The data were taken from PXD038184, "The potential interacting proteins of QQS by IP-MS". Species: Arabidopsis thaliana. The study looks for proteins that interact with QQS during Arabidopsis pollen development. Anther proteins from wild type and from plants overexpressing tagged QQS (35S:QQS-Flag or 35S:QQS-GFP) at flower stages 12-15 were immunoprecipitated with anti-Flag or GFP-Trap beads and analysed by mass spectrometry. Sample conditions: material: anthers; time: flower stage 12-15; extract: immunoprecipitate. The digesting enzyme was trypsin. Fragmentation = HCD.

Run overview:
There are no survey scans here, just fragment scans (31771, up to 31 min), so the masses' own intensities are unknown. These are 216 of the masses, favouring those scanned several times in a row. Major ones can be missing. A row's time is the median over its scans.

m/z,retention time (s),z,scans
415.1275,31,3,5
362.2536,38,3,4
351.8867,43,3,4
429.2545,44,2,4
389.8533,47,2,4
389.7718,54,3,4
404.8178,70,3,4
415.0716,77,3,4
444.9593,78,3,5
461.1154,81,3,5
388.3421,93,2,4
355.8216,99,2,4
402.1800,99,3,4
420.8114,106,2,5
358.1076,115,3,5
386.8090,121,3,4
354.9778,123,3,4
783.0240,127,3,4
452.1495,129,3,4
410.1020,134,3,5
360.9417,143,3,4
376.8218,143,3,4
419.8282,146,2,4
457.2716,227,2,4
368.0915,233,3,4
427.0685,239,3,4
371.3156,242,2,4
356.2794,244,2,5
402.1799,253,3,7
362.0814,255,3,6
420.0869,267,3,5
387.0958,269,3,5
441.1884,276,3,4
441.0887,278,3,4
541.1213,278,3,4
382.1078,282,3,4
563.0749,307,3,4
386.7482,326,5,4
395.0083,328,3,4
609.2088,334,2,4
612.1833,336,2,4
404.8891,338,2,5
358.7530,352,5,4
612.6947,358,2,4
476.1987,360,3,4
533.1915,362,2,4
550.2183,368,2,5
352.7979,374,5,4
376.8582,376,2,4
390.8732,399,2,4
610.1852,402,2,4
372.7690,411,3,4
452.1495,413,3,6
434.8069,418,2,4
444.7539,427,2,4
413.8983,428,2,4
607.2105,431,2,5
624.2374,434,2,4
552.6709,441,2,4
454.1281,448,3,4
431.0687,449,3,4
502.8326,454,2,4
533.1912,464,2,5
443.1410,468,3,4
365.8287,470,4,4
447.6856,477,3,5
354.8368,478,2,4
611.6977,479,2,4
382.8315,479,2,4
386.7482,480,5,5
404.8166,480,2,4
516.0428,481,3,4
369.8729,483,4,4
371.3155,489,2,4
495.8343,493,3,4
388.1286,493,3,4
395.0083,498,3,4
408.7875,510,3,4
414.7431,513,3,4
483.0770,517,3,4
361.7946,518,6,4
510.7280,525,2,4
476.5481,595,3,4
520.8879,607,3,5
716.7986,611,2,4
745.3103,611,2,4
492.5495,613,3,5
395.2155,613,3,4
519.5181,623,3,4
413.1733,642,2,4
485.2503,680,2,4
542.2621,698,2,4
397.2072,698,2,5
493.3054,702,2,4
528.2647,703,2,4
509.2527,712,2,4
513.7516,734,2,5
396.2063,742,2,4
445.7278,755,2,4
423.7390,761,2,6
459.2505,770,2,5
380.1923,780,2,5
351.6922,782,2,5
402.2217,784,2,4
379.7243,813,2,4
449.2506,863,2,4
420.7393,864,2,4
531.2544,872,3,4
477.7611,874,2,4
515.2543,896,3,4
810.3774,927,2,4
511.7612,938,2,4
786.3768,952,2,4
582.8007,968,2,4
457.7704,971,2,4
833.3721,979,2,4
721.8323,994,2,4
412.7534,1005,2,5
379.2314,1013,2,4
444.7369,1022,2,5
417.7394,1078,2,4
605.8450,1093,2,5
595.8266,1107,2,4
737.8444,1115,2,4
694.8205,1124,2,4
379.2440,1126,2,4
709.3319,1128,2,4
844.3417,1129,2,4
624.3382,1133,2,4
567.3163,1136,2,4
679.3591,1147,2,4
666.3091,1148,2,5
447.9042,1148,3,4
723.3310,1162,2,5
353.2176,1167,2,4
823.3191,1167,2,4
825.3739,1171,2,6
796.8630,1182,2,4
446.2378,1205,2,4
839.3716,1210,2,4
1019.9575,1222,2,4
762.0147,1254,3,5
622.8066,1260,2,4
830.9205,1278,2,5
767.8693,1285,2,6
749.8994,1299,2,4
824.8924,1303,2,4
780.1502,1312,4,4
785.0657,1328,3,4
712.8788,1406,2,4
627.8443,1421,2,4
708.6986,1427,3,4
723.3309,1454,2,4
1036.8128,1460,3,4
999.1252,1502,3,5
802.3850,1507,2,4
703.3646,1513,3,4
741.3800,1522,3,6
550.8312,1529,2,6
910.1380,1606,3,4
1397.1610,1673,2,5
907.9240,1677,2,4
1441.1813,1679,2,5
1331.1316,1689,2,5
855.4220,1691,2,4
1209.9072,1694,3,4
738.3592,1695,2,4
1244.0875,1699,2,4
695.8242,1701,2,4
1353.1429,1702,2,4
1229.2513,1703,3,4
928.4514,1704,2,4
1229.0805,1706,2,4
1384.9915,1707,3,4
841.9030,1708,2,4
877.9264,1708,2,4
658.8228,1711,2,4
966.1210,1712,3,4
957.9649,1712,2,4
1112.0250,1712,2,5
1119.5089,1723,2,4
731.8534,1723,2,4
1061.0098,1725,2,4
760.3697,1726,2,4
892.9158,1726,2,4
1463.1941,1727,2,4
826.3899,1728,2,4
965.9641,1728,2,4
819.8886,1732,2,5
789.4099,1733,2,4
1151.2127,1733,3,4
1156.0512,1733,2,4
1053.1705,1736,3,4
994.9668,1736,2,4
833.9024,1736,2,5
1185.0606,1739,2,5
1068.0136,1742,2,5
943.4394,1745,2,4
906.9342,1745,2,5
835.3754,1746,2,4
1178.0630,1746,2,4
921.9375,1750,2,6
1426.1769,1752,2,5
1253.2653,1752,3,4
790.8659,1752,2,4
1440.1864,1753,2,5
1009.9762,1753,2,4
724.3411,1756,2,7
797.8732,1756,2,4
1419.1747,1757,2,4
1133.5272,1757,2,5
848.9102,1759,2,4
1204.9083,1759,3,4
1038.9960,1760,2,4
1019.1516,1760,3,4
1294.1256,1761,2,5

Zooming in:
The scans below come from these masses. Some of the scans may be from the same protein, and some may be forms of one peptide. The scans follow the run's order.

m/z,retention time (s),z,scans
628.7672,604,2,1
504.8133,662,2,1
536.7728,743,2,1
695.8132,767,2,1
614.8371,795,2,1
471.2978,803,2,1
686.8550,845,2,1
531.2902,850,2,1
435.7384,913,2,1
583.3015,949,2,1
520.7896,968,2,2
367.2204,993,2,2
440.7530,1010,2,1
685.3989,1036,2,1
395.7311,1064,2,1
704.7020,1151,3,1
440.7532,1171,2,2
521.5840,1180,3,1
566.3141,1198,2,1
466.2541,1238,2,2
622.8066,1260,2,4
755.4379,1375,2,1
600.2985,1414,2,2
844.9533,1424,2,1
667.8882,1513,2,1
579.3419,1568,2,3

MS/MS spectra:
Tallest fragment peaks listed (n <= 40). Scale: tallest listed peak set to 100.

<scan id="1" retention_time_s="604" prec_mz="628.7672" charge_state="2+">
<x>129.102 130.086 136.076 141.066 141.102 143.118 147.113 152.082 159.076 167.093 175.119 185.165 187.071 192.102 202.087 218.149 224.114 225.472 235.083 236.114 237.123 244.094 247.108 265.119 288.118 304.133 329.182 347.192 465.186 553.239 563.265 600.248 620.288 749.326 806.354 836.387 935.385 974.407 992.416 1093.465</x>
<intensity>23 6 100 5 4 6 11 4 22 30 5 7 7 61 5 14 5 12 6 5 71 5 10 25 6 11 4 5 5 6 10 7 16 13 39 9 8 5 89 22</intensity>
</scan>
Potential peptides:
  YTGEGESE[Carbamidomethyl]EAK	low, 55%
  YTGEGE[Carbamidomethyl]SEEAK	very low, 15%
The doubt is over which residue is modified.
From: Fructose-bisphosphate aldolase 2, chloroplastic (FBA2, Q944G9) (or a close relative), if the peptide is right
Labelled peaks, assuming the first: 147.113 y1 | 218.149 y2 | 347.192 y3 | 620.288 y5 | 749.326 y6 | 806.354 y7 | 935.385 y8 | 992.416 y9 | 1093.465 y10 | 265.119 b2 | 129.102 y1-H2O | 130.086 y1-NH3 | 329.182 y3-H2O | 974.407 y9-H2O | 247.108 b2-H2O | 304.133 b3-H2O | 237.123 a2 | 141.066 internal TG-H2O | 159.076 internal TG | 187.071 internal GE | 244.094 internal GEG | 288.118 internal TGE | 136.076 immonium Y

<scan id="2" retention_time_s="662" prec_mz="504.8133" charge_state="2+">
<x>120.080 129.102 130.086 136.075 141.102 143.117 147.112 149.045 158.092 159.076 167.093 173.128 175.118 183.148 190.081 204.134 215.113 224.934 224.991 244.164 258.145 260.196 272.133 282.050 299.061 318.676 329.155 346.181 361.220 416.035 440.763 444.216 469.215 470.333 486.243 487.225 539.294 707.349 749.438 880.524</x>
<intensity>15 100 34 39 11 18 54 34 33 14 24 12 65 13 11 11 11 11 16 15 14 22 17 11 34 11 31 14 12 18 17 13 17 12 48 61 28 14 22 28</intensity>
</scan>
Potential peptides:
  KPQGQPILK	high, 99%
From: Alkane hydroxylase MAH1 (CYP96A15, Q9FVS9)
Labelled peaks: 147.112 y1 | 260.196 y2 | 470.333 y4 | 880.524 y8 | 440.763 y8++ | 539.294 b5 | 318.676 b6++ | 129.102 y1-H2O | 130.086 y1-NH3

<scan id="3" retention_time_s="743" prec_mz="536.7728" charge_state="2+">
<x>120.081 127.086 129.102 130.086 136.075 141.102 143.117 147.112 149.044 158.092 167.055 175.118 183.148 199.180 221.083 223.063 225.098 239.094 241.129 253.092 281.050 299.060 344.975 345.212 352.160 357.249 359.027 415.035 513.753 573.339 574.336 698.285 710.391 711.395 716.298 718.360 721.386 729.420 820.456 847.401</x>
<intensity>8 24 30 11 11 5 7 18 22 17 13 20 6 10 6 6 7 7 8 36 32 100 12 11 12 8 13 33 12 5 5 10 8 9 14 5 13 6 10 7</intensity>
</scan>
Potential peptides:
  DHVYSNPIK	high, 98%
From: Probable carboxylesterase 8 (CXE8, O64640)
Labelled peaks: 147.112 y1 | 357.249 y3 | 721.386 y6 | 820.456 y7 | 253.092 b2 | 352.160 b3 | 716.298 b6 | 129.102 y1-H2O | 130.086 y1-NH3 | 698.285 b6-H2O | 225.098 a2 | 136.075 immonium Y

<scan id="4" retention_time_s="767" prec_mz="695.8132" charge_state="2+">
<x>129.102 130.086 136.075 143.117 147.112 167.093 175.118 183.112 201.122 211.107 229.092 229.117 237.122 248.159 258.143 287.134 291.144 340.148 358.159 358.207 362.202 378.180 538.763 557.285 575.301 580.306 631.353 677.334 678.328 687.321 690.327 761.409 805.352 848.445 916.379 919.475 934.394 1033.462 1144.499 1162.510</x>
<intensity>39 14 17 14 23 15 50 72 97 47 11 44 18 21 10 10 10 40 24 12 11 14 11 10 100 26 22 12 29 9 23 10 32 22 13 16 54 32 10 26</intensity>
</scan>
Potential peptides:
  EVEVEDDPTETK	high, 99%
From: Heat shock protein 90-6, mitochondrial (HSP90-6, F4JFN3)
Labelled peaks: 147.112 y1 | 248.159 y2 | 575.301 y5 | 690.327 y6 | 805.352 y7 | 934.394 y8 | 1033.462 y9 | 1162.510 y10 | 229.117 b2 | 358.159 b3 | 129.102 y1-H2O | 130.086 y1-NH3 | 557.285 y5-H2O | 916.379 y8-H2O | 1144.499 y10-H2O | 211.107 b2-H2O | 340.148 b3-H2O | 201.122 a2

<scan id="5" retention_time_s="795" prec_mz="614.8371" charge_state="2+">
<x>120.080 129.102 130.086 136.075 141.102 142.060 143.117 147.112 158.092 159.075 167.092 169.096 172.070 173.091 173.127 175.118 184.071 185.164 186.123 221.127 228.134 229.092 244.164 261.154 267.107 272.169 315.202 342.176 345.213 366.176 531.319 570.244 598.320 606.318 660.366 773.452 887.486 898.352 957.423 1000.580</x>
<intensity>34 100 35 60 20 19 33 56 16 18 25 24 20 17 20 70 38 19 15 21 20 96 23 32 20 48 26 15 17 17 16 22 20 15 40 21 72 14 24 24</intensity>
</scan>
Potential peptides:
  VQNNIKDELR	high, 99%
From: Vacuolar protein-sorting-associated protein 37 homolog 1 (VPS37-1, Q9SCP9)
Labelled peaks: 175.118 y1 | 660.366 y5 | 773.452 y6 | 887.486 y7 | 228.134 b2 | 342.176 b3 | 158.092 y1-NH3 | 606.318 parent-NH3++

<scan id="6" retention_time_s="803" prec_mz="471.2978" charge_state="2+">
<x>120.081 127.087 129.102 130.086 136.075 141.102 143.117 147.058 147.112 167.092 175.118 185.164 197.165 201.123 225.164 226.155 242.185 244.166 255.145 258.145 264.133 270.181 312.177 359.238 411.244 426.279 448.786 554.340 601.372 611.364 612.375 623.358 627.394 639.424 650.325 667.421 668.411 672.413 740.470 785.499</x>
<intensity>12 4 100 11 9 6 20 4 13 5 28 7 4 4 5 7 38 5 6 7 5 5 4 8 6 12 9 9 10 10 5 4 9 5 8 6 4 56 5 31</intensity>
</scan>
Potential peptides:
  [Carbamidomethyl]-LVRQLQK	low, 55%
From: Acetolactate synthase small subunit 2, chloroplastic (AHASS2, Q9FFF4), if the peptide is right
Labelled peaks: 147.112 y1 | 672.413 y5 | 270.181 b2 | 426.279 b3 | 554.340 b4 | 667.421 b5 | 129.102 y1-H2O | 130.086 y1-NH3 | 258.145 y2-NH3 | 143.117 a1 | 242.185 a2 | 639.424 a5

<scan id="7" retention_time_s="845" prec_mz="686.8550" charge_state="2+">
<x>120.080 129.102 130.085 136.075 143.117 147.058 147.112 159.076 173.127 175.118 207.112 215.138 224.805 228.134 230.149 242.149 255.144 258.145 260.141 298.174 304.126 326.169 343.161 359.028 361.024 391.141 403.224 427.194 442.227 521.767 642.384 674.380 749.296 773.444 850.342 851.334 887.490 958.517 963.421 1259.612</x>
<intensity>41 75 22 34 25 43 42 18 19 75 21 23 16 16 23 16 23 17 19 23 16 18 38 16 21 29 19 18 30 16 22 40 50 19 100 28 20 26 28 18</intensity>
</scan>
Potential peptides:
  IN[Deamidated]GEANVTAVNAAK	fairly high, 90%
From: Uncharacterized protein At1g32220, chloroplastic (At1g32220, Q9FVR6)
Labelled peaks: 147.112 y1 | 403.224 y4 | 674.380 y7 | 773.444 y8 | 887.490 y9 | 958.517 y10 | 1259.612 y13 | 129.102 y1-H2O | 130.085 y1-NH3 | 258.145 a3

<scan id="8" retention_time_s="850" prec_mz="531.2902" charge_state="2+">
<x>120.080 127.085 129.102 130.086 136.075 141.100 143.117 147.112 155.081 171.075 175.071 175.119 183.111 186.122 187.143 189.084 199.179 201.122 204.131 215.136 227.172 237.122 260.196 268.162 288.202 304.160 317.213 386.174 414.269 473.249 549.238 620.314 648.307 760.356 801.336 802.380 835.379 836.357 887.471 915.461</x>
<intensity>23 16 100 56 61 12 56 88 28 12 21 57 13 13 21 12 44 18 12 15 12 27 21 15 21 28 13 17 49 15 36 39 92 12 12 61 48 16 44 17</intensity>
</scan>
Potential peptides:
  RGD[Carbamidomethyl]YVPGLK	very low, 35%
  [Carbamidomethyl]-RGDYVPGLK	very low, 35%
The doubt is over which residue is modified.
From: Pyruvate dehydrogenase E1 component subunit alpha-1, mitochondrial (E1 ALPHA, P52901) (or a close relative), if the peptide is right
Labelled peaks, assuming the first: 147.112 y1 | 260.196 y2 | 317.213 y3 | 414.269 y4 | 386.174 b3 | 549.238 b4 | 648.307 b5 | 802.380 b7 | 915.461 b8 | 129.102 y1-H2O | 130.086 y1-NH3 | 620.314 a5 | 887.471 a8 | 127.085 internal PG-CO | 155.081 internal PG | 268.162 internal PGL | 136.075 immonium Y

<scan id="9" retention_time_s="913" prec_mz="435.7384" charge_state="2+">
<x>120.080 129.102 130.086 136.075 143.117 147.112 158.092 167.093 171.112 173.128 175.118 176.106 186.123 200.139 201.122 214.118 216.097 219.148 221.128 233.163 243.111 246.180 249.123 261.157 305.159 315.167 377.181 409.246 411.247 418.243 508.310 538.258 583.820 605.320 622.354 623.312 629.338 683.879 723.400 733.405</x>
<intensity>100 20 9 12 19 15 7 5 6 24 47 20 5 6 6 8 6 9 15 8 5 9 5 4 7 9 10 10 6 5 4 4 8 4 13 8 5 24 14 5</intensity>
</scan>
Potential peptides:
  FTNVYVK	high, 99%
From: Pyruvate dehydrogenase E1 component subunit alpha-1, mitochondrial (E1 ALPHA, P52901) (or a close relative)
Labelled peaks: 147.112 y1 | 246.180 y2 | 409.246 y3 | 508.310 y4 | 622.354 y5 | 723.400 y6 | 249.123 b2 | 129.102 y1-H2O | 130.086 y1-NH3 | 221.128 a2 | 186.123 internal NV-CO | 214.118 internal NV | 216.097 internal TN | 315.167 internal TNV | 377.181 internal NVY | 120.080 immonium F | 136.075 immonium Y

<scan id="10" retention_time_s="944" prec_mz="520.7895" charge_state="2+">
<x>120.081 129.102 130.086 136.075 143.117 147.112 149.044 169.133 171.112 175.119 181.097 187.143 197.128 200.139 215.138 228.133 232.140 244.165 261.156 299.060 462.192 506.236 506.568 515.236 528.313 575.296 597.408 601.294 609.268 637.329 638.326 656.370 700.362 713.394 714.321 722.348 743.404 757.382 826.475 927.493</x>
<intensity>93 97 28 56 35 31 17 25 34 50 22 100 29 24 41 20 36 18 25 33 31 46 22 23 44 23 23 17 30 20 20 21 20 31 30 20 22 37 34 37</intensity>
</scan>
Potential peptides:
  IGLGD[Carbamidomethyl]PAVNK	fairly high, 90%
From: Bifunctional inhibitor/plant lipid transfer protein/seed storage helical domain-containing protein (AN1_LOCUS7698, A0A654ESF6)
Labelled peaks: 147.112 y1 | 261.156 y2 | 528.313 y5 | 700.362 y6 | 757.382 y7 | 927.493 y9 | 171.112 b2 | 129.102 y1-H2O | 130.086 y1-NH3 | 143.117 a2 | 228.133 internal GLG

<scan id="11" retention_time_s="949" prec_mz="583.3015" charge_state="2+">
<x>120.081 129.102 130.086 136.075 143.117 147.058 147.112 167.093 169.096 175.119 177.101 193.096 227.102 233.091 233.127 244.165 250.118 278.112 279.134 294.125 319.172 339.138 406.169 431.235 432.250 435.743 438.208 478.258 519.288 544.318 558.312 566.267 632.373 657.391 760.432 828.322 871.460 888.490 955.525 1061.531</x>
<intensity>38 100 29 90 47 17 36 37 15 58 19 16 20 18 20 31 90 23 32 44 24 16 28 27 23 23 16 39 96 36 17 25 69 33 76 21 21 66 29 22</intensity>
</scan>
Potential peptides:
  NYQQISLSGR	high, 99%
From: Uncharacterized oxidoreductase At4g09670 (At4g09670, Q9SZ83)
Labelled peaks: 175.119 y1 | 319.172 y3 | 432.250 y4 | 519.288 y5 | 632.373 y6 | 760.432 y7 | 888.490 y8 | 278.112 b2 | 406.169 b3 | 871.460 y8-NH3 | 435.743 y8-H2O++ | 250.118 a2 | 136.075 immonium Y

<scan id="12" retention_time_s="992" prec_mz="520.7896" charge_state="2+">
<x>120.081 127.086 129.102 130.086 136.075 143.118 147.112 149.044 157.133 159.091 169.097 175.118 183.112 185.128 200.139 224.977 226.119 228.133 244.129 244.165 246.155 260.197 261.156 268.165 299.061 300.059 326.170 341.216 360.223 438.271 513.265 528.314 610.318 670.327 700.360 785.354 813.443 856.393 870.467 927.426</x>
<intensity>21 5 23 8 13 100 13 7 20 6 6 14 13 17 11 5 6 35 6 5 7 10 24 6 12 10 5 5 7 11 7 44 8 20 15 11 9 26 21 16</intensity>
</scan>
The same precursor as scan 10. A modification may sit on another residue here, which would move the fragments between the two sites. Shared peaks include that scan's y1, y2 and y5.
Potential peptides:
  [Carbamidomethyl]-IGLGDPAVNK	fairly high, 90%
From: Bifunctional inhibitor/plant lipid transfer protein/seed storage helical domain-containing protein (AN1_LOCUS7698, A0A654ESF6)
Labelled peaks: 147.112 y1 | 261.156 y2 | 360.223 y3 | 528.314 y5 | 700.360 y7 | 813.443 y8 | 870.467 y9 | 228.133 b2 | 341.216 b3 | 513.265 b5 | 610.318 b6 | 129.102 y1-H2O | 130.086 y1-NH3 | 244.129 y2-NH3 | 143.118 a1 | 200.139 a2 | 169.097 internal PA | 268.165 internal PAV

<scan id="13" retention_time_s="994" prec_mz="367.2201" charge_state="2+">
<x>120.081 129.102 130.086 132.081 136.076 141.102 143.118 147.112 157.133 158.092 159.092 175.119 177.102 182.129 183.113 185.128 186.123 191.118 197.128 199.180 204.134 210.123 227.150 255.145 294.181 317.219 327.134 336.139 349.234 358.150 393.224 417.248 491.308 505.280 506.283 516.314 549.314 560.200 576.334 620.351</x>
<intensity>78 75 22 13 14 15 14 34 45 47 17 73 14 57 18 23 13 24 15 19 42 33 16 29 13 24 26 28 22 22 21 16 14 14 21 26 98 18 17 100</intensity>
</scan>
Potential peptides:
  IAGVFAR	fairly high, 90%
From: Acetolactate synthase small subunit 2, chloroplastic (AHASS2, Q9FFF4) (or a close relative)
Labelled peaks: 175.119 y1 | 393.224 y3 | 549.314 y5 | 620.351 y6 | 185.128 b2 | 158.092 y1-NH3 | 157.133 a2 | 120.081 immonium F

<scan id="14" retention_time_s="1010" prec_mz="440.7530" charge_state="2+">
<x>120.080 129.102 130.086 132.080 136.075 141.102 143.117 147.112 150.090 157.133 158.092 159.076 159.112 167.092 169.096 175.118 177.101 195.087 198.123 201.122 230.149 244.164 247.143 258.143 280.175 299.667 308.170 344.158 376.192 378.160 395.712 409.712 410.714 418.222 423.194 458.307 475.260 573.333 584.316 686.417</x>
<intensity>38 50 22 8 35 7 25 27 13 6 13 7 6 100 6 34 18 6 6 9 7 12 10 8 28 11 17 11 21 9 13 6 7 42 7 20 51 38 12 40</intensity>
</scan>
Potential peptides:
  H[Carbamidomethyl]IDILGR	low, 55%
  [Carbamidomethyl]-HIDILGR	very low, 15%
  [Carbamidomethyl]-HLDLIGR	very low, 15%
From: Adenylylsulfatase HINT1 (HINT1, Q8GUN2) (or a close relative)
Labelled peaks, assuming the first: 175.118 y1 | 458.307 y4 | 573.333 y5 | 686.417 y6 | 308.170 b2 | 423.194 b3 | 158.092 y1-NH3 | 167.092 a1 | 280.175 a2

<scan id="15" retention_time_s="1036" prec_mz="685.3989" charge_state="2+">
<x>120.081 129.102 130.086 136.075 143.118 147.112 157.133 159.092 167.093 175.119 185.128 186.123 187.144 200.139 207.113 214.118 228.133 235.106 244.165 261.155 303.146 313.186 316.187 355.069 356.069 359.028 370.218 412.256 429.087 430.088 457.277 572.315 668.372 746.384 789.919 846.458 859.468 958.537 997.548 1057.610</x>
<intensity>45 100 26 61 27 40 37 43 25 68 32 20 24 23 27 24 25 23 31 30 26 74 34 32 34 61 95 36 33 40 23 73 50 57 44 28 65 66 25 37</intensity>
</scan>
Potential peptides:
  ALQVVLAEC[Propionamide]KPK	medium, 70%
From: ERBB-3 BINDING PROTEIN 1 (EBP1, Q96327), if the peptide is right
Labelled peaks: 147.112 y1 | 244.165 y2 | 746.384 y6 | 859.468 y7 | 958.537 y8 | 1057.610 y9 | 185.128 b2 | 313.186 b3 | 412.256 b4 | 129.102 y1-H2O | 130.086 y1-NH3 | 157.133 a2

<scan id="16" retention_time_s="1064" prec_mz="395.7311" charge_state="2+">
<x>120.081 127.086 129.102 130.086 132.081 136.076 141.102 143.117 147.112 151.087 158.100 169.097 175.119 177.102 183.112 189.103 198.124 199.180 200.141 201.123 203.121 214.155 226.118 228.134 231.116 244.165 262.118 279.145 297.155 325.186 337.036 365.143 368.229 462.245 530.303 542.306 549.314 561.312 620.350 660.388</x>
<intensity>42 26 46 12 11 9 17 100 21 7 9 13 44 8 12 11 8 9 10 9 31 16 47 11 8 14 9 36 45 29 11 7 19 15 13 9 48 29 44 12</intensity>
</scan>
Relative to scan 13, this peptide measures about 57.02 Da heavier. The peaks in common include that scan's y1, y5 and y6.
Potential peptides:
  [Carbamidomethyl]-IAGVFAR	fairly high, 85%
From: Acetolactate synthase small subunit 2, chloroplastic (AHASS2, Q9FFF4) (or a close relative)
Labelled peaks: 175.119 y1 | 549.314 y5 | 620.350 y6 | 143.117 a1 | 214.155 a2 | 228.134 internal AGV | 120.081 immonium F

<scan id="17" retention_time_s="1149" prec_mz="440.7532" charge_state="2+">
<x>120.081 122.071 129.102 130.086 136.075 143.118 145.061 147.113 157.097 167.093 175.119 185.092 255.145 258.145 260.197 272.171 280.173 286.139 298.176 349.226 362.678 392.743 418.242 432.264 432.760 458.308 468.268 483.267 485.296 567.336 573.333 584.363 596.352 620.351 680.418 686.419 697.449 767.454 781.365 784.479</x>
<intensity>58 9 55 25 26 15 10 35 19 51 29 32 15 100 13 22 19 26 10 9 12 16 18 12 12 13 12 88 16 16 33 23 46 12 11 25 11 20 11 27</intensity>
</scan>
Potential peptides:
  [Carbamidomethyl]-HIDILGR	very low, 25%
  [Carbamidomethyl]-HLDLIGR	very low, 25%
  H[Carbamidomethyl]IDILGR	very low, 20%
From: Adenylylsulfatase HINT1 (HINT1, Q8GUN2) (or a close relative), if the peptide is right
Labelled peaks, assuming the first: 175.119 y1 | 458.308 y4 | 573.333 y5 | 686.419 y6 | 167.093 a1 | 280.173 a2

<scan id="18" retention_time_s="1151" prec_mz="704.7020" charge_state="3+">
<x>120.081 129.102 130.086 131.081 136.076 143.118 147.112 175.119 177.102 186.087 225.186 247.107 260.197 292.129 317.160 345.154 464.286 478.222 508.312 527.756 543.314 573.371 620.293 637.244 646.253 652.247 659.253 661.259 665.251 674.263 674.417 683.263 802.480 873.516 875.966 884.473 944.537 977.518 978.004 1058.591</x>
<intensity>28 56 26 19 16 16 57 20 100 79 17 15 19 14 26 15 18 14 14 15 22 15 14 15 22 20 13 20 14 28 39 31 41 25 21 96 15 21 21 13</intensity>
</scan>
Potential peptides:
  [Carbamidomethyl]-TWGGRPENVNAAQTTLLAR	medium, 80%
From: Fructose-bisphosphate aldolase 2, chloroplastic (FBA2, Q944G9), if the peptide is right
Labelled peaks: 175.119 y1 | 573.371 y5 | 674.417 y6 | 802.480 y7 | 873.516 y8 | 944.537 y9 | 1058.591 y10 | 884.473 y17++ | 977.518 y18++ | 345.154 b2 | 478.222 b8++ | 527.756 b9++ | 620.293 b11++ | 875.966 y17-NH3++ | 131.081 a1 | 317.160 a2

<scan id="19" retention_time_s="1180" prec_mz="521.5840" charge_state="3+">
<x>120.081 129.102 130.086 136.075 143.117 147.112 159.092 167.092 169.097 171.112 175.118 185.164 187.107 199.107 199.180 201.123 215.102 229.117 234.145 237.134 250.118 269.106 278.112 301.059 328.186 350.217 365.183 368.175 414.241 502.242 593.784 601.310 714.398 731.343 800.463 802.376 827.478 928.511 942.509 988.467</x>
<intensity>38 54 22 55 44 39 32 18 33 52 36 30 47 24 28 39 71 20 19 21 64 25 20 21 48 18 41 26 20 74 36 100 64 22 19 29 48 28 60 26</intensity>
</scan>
Potential peptides:
  NYVPTWAFDH[Carbamidomethyl]QK	low, 50%
  NYVPTWAFD[Carbamidomethyl]HQK	very low, 25%
The doubt is over which residue is modified.
From: Xyloglucan endotransglucosylase/hydrolase protein 4 (XTH4, Q39099), if the peptide is right
Labelled peaks, assuming the first: 147.112 y1 | 731.343 y5 | 802.376 y6 | 988.467 y7 | 593.784 y9++ | 278.112 b2 | 129.102 y1-H2O | 130.086 y1-NH3 | 250.118 a2 | 120.081 immonium F | 136.075 immonium Y | 159.092 immonium W

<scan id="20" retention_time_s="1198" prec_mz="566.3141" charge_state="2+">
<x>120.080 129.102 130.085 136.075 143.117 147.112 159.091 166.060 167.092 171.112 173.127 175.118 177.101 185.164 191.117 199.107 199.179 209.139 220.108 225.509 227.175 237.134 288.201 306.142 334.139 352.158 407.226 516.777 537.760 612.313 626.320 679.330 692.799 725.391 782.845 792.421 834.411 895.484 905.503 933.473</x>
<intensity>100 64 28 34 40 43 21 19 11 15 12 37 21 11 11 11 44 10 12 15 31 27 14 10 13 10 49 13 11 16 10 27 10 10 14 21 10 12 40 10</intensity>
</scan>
Potential peptides:
  VHDFIIPYK	high, 99%
From: Uncharacterized oxidoreductase At4g09670 (At4g09670, Q9SZ83)
Labelled peaks: 147.112 y1 | 407.226 y3 | 895.484 y7 | 516.777 y8++ | 237.134 b2 | 352.158 b3 | 612.313 b5 | 725.391 b6 | 129.102 y1-H2O | 130.085 y1-NH3 | 209.139 a2 | 120.080 immonium F | 136.075 immonium Y

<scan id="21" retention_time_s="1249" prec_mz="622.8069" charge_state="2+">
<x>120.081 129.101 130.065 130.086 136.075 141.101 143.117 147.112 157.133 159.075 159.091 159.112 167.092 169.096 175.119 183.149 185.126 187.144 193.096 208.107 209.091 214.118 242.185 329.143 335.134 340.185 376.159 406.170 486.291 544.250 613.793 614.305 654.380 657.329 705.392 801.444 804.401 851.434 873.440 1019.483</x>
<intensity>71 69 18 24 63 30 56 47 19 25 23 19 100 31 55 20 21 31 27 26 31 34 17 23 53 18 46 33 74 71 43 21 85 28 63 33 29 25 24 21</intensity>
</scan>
Potential peptides:
  QPGSAFLPAH[Carbamidomethyl]Y	medium, 75%
From: Large ribosomal subunit protein uL16z (RPL10A, Q93VT9), if the peptide is right
Labelled peaks: 376.159 y2 | 544.250 y4 | 657.329 y5 | 804.401 y6 | 1019.483 y9 | 208.107 b2-H2O | 209.091 b2-NH3 | 851.434 b9-H2O | 613.793 parent-H2O++ | 120.081 immonium F | 136.075 immonium Y

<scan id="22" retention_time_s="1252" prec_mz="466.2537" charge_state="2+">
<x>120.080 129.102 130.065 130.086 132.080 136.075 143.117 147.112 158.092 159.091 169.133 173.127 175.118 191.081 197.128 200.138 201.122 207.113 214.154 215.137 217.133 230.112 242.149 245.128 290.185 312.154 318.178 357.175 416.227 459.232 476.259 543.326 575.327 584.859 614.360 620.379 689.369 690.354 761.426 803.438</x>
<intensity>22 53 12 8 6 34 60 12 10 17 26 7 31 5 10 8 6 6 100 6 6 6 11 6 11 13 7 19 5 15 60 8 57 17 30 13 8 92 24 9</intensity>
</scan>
Potential peptides:
  [Carbamidomethyl]-AIDVPFGR	fairly high, 85%
From: Xyloglucan endotransglucosylase/hydrolase protein 4 (XTH4, Q39099)
Labelled peaks: 175.118 y1 | 476.259 y4 | 575.327 y5 | 690.354 y6 | 803.438 y7 | 242.149 b2 | 357.175 b3 | 158.092 y1-NH3 | 459.232 y4-NH3 | 214.154 a2 | 169.133 internal VP-CO | 197.128 internal VP | 217.133 internal PF-CO | 245.128 internal PF | 312.154 internal DVP | 120.080 immonium F

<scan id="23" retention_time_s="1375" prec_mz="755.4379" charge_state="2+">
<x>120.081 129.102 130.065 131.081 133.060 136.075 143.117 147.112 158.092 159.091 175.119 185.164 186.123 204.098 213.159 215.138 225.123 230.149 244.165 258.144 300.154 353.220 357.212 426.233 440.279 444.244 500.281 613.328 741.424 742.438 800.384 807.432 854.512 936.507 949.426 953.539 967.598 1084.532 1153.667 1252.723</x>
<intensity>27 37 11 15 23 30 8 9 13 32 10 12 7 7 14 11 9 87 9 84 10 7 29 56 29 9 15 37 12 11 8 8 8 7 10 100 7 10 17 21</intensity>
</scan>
Potential peptides:
  [Carbamidomethyl]-TVVSIPNGPSALAVK	very low, 35%
From: Fructose-bisphosphate aldolase 2, chloroplastic (FBA2, Q944G9) (or a close relative), if the peptide is right
Labelled peaks: 147.112 y1 | 742.438 y8 | 953.539 y10 | 1252.723 y13 | 258.144 b2 | 357.212 b3 | 444.244 b4 | 129.102 y1-H2O | 936.507 y10-NH3 | 426.233 b4-H2O | 807.432 b8-H2O | 131.081 a1 | 230.149 a2

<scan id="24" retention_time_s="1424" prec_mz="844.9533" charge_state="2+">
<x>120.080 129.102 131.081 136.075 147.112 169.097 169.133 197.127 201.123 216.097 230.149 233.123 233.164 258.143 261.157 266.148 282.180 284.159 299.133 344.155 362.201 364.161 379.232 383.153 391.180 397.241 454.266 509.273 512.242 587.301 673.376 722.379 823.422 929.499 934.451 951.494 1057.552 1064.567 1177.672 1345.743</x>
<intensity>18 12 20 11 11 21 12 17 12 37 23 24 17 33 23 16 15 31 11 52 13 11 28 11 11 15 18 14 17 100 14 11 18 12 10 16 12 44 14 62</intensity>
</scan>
Potential peptides:
  [Carbamidomethyl]-TGQPAILQTNVFTGGK	medium, 70%
From: Xyloglucan endotransglucosylase/hydrolase protein 4 (XTH4, Q39099), if the peptide is right
Labelled peaks: 147.112 y1 | 261.157 y3 | 362.201 y4 | 509.273 y5 | 722.379 y7 | 823.422 y8 | 951.494 y9 | 1064.567 y10 | 1177.672 y11 | 1345.743 y13 | 673.376 y13++ | 216.097 b2 | 344.155 b3 | 512.242 b5 | 129.102 y1-H2O | 934.451 y9-NH3 | 131.081 a1 | 169.097 internal PA | 282.180 internal PAI | 120.080 immonium F

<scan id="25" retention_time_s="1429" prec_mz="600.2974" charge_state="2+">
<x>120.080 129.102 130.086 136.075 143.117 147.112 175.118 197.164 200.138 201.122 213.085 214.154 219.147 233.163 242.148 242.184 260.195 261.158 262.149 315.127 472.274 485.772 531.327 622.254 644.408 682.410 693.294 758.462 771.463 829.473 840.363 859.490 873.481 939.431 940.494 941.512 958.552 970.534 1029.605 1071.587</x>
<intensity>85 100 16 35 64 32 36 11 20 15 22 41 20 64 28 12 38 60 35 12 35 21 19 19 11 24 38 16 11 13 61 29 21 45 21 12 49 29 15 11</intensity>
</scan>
Potential peptides:
  FLVFAC[Propionamide]ADSR	medium, 70%
From: Beta carbonic anhydrase 3 (BCA3, Q9ZUC2), if the peptide is right
Labelled peaks: 175.118 y1 | 262.149 y2 | 622.254 y5 | 693.294 y6 | 840.363 y7 | 939.431 y8 | 261.158 b2 | 233.163 a2 | 120.080 immonium F

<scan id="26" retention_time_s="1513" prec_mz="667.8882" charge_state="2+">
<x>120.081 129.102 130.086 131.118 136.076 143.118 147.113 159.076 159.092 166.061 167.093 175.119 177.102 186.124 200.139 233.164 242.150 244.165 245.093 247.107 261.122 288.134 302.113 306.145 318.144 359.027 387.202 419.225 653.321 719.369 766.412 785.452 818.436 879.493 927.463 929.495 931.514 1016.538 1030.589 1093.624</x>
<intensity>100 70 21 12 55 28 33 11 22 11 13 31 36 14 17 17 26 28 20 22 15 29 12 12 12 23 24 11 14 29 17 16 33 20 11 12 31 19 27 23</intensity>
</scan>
Potential peptides:
  LQTIILSVEYR	high, 99%
From: Probable carboxylesterase 8 (CXE8, O64640)
Labelled peaks: 175.119 y1 | 653.321 y5 | 766.412 y6 | 879.493 y7 | 1093.624 y9 | 242.150 b2 | 136.076 immonium Y

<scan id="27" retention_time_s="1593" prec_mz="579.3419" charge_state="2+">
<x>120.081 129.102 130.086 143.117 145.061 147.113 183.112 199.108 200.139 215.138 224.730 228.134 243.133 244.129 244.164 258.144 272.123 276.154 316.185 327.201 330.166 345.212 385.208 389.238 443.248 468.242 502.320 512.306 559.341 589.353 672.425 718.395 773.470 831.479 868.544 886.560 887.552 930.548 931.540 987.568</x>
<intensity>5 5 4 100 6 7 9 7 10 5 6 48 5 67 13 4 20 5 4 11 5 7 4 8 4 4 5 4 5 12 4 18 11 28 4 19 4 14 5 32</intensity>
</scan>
Potential peptides:
  [Carbamidomethyl]-DVLTITLTPK	very low, 35%
  D[Carbamidomethyl]VLTITLTPK	very low, 35%
The doubt is over which residue is modified.
Labelled peaks, assuming the first: 147.113 y1 | 244.164 y2 | 345.212 y3 | 559.341 y5 | 672.425 y6 | 773.470 y7 | 886.560 y8 | 272.123 b2 | 385.208 b3 | 129.102 y1-H2O | 130.086 y1-NH3 | 327.201 y3-H2O | 868.544 y8-H2O | 468.242 b4-H2O | 145.061 a1 | 244.129 a2 | 316.185 internal TIT

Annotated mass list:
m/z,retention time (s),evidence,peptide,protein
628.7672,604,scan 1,YTGEGESE[Carbamidomethyl]EAK (uncertain),"FBA2 (or a close relative), if the peptide is right"
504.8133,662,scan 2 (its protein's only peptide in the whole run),KPQGQPILK,CYP96A15 (rests on one peptide)
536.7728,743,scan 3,DHVYSNPIK,CXE8
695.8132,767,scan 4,EVEVEDDPTETK,HSP90-6
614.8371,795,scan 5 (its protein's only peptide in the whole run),VQNNIKDELR,VPS37-1 (rests on one peptide)
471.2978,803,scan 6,[Carbamidomethyl]-LVRQLQK (uncertain),"AHASS2, if the peptide is right"
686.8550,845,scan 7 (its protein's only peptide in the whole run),IN[Deamidated]GEANVTAVNAAK,At1g32220 (rests on one peptide)
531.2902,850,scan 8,RGD[Carbamidomethyl]YVPGLK (only a guess),"E1 ALPHA (or a close relative), if the peptide is right"
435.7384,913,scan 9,FTNVYVK,E1 ALPHA (or a close relative)
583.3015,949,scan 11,NYQQISLSGR,At4g09670
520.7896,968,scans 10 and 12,IGLGD[Carbamidomethyl]PAVNK,Bifunctional inhibitor/plant lipid transfer protein/seed storage helical domain-containing protein (A0A654ESF6)
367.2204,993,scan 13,IAGVFAR,AHASS2 (or a close relative)
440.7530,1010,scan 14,H[Carbamidomethyl]IDILGR (site uncertain),HINT1 (or a close relative)
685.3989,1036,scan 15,ALQVVLAEC[Propionamide]KPK (uncertain),"EBP1, if the peptide is right"
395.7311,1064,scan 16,[Carbamidomethyl]-IAGVFAR,AHASS2 (or a close relative)
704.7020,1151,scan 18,[Carbamidomethyl]-TWGGRPENVNAAQTTLLAR (uncertain),"FBA2, if the peptide is right"
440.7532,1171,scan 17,[Carbamidomethyl]-HIDILGR (only a guess),"HINT1 (or a close relative), if the peptide is right"
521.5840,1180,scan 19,NYVPTWAFDH[Carbamidomethyl]QK (only a guess),"XTH4, if the peptide is right"
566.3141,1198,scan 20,VHDFIIPYK,At4g09670
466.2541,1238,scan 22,[Carbamidomethyl]-AIDVPFGR,XTH4
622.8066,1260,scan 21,QPGSAFLPAH[Carbamidomethyl]Y (uncertain),"RPL10A, if the peptide is right"
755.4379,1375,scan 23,[Carbamidomethyl]-TVVSIPNGPSALAVK (only a guess),"FBA2 (or a close relative), if the peptide is right"
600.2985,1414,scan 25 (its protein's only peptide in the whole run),FLVFAC[Propionamide]ADSR (uncertain),"BCA3, if the peptide is right (rests on one peptide)"
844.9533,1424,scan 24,[Carbamidomethyl]-TGQPAILQTNVFTGGK (uncertain),"XTH4, if the peptide is right"
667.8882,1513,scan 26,LQTIILSVEYR,CXE8
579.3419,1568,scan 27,[Carbamidomethyl]-DVLTITLTPK (only a guess),-

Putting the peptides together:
- Scans 3 and 26: 2 peptides of Probable carboxylesterase 8 (CXE8, O64640). These scans cover residues 98-108 and 232-240 of its 329 residues.
- Scans 11 and 20: 2 peptides of Uncharacterized oxidoreductase At4g09670 (At4g09670, Q9SZ83). These scans cover residues 262-270 and 353-362 of its 362 residues.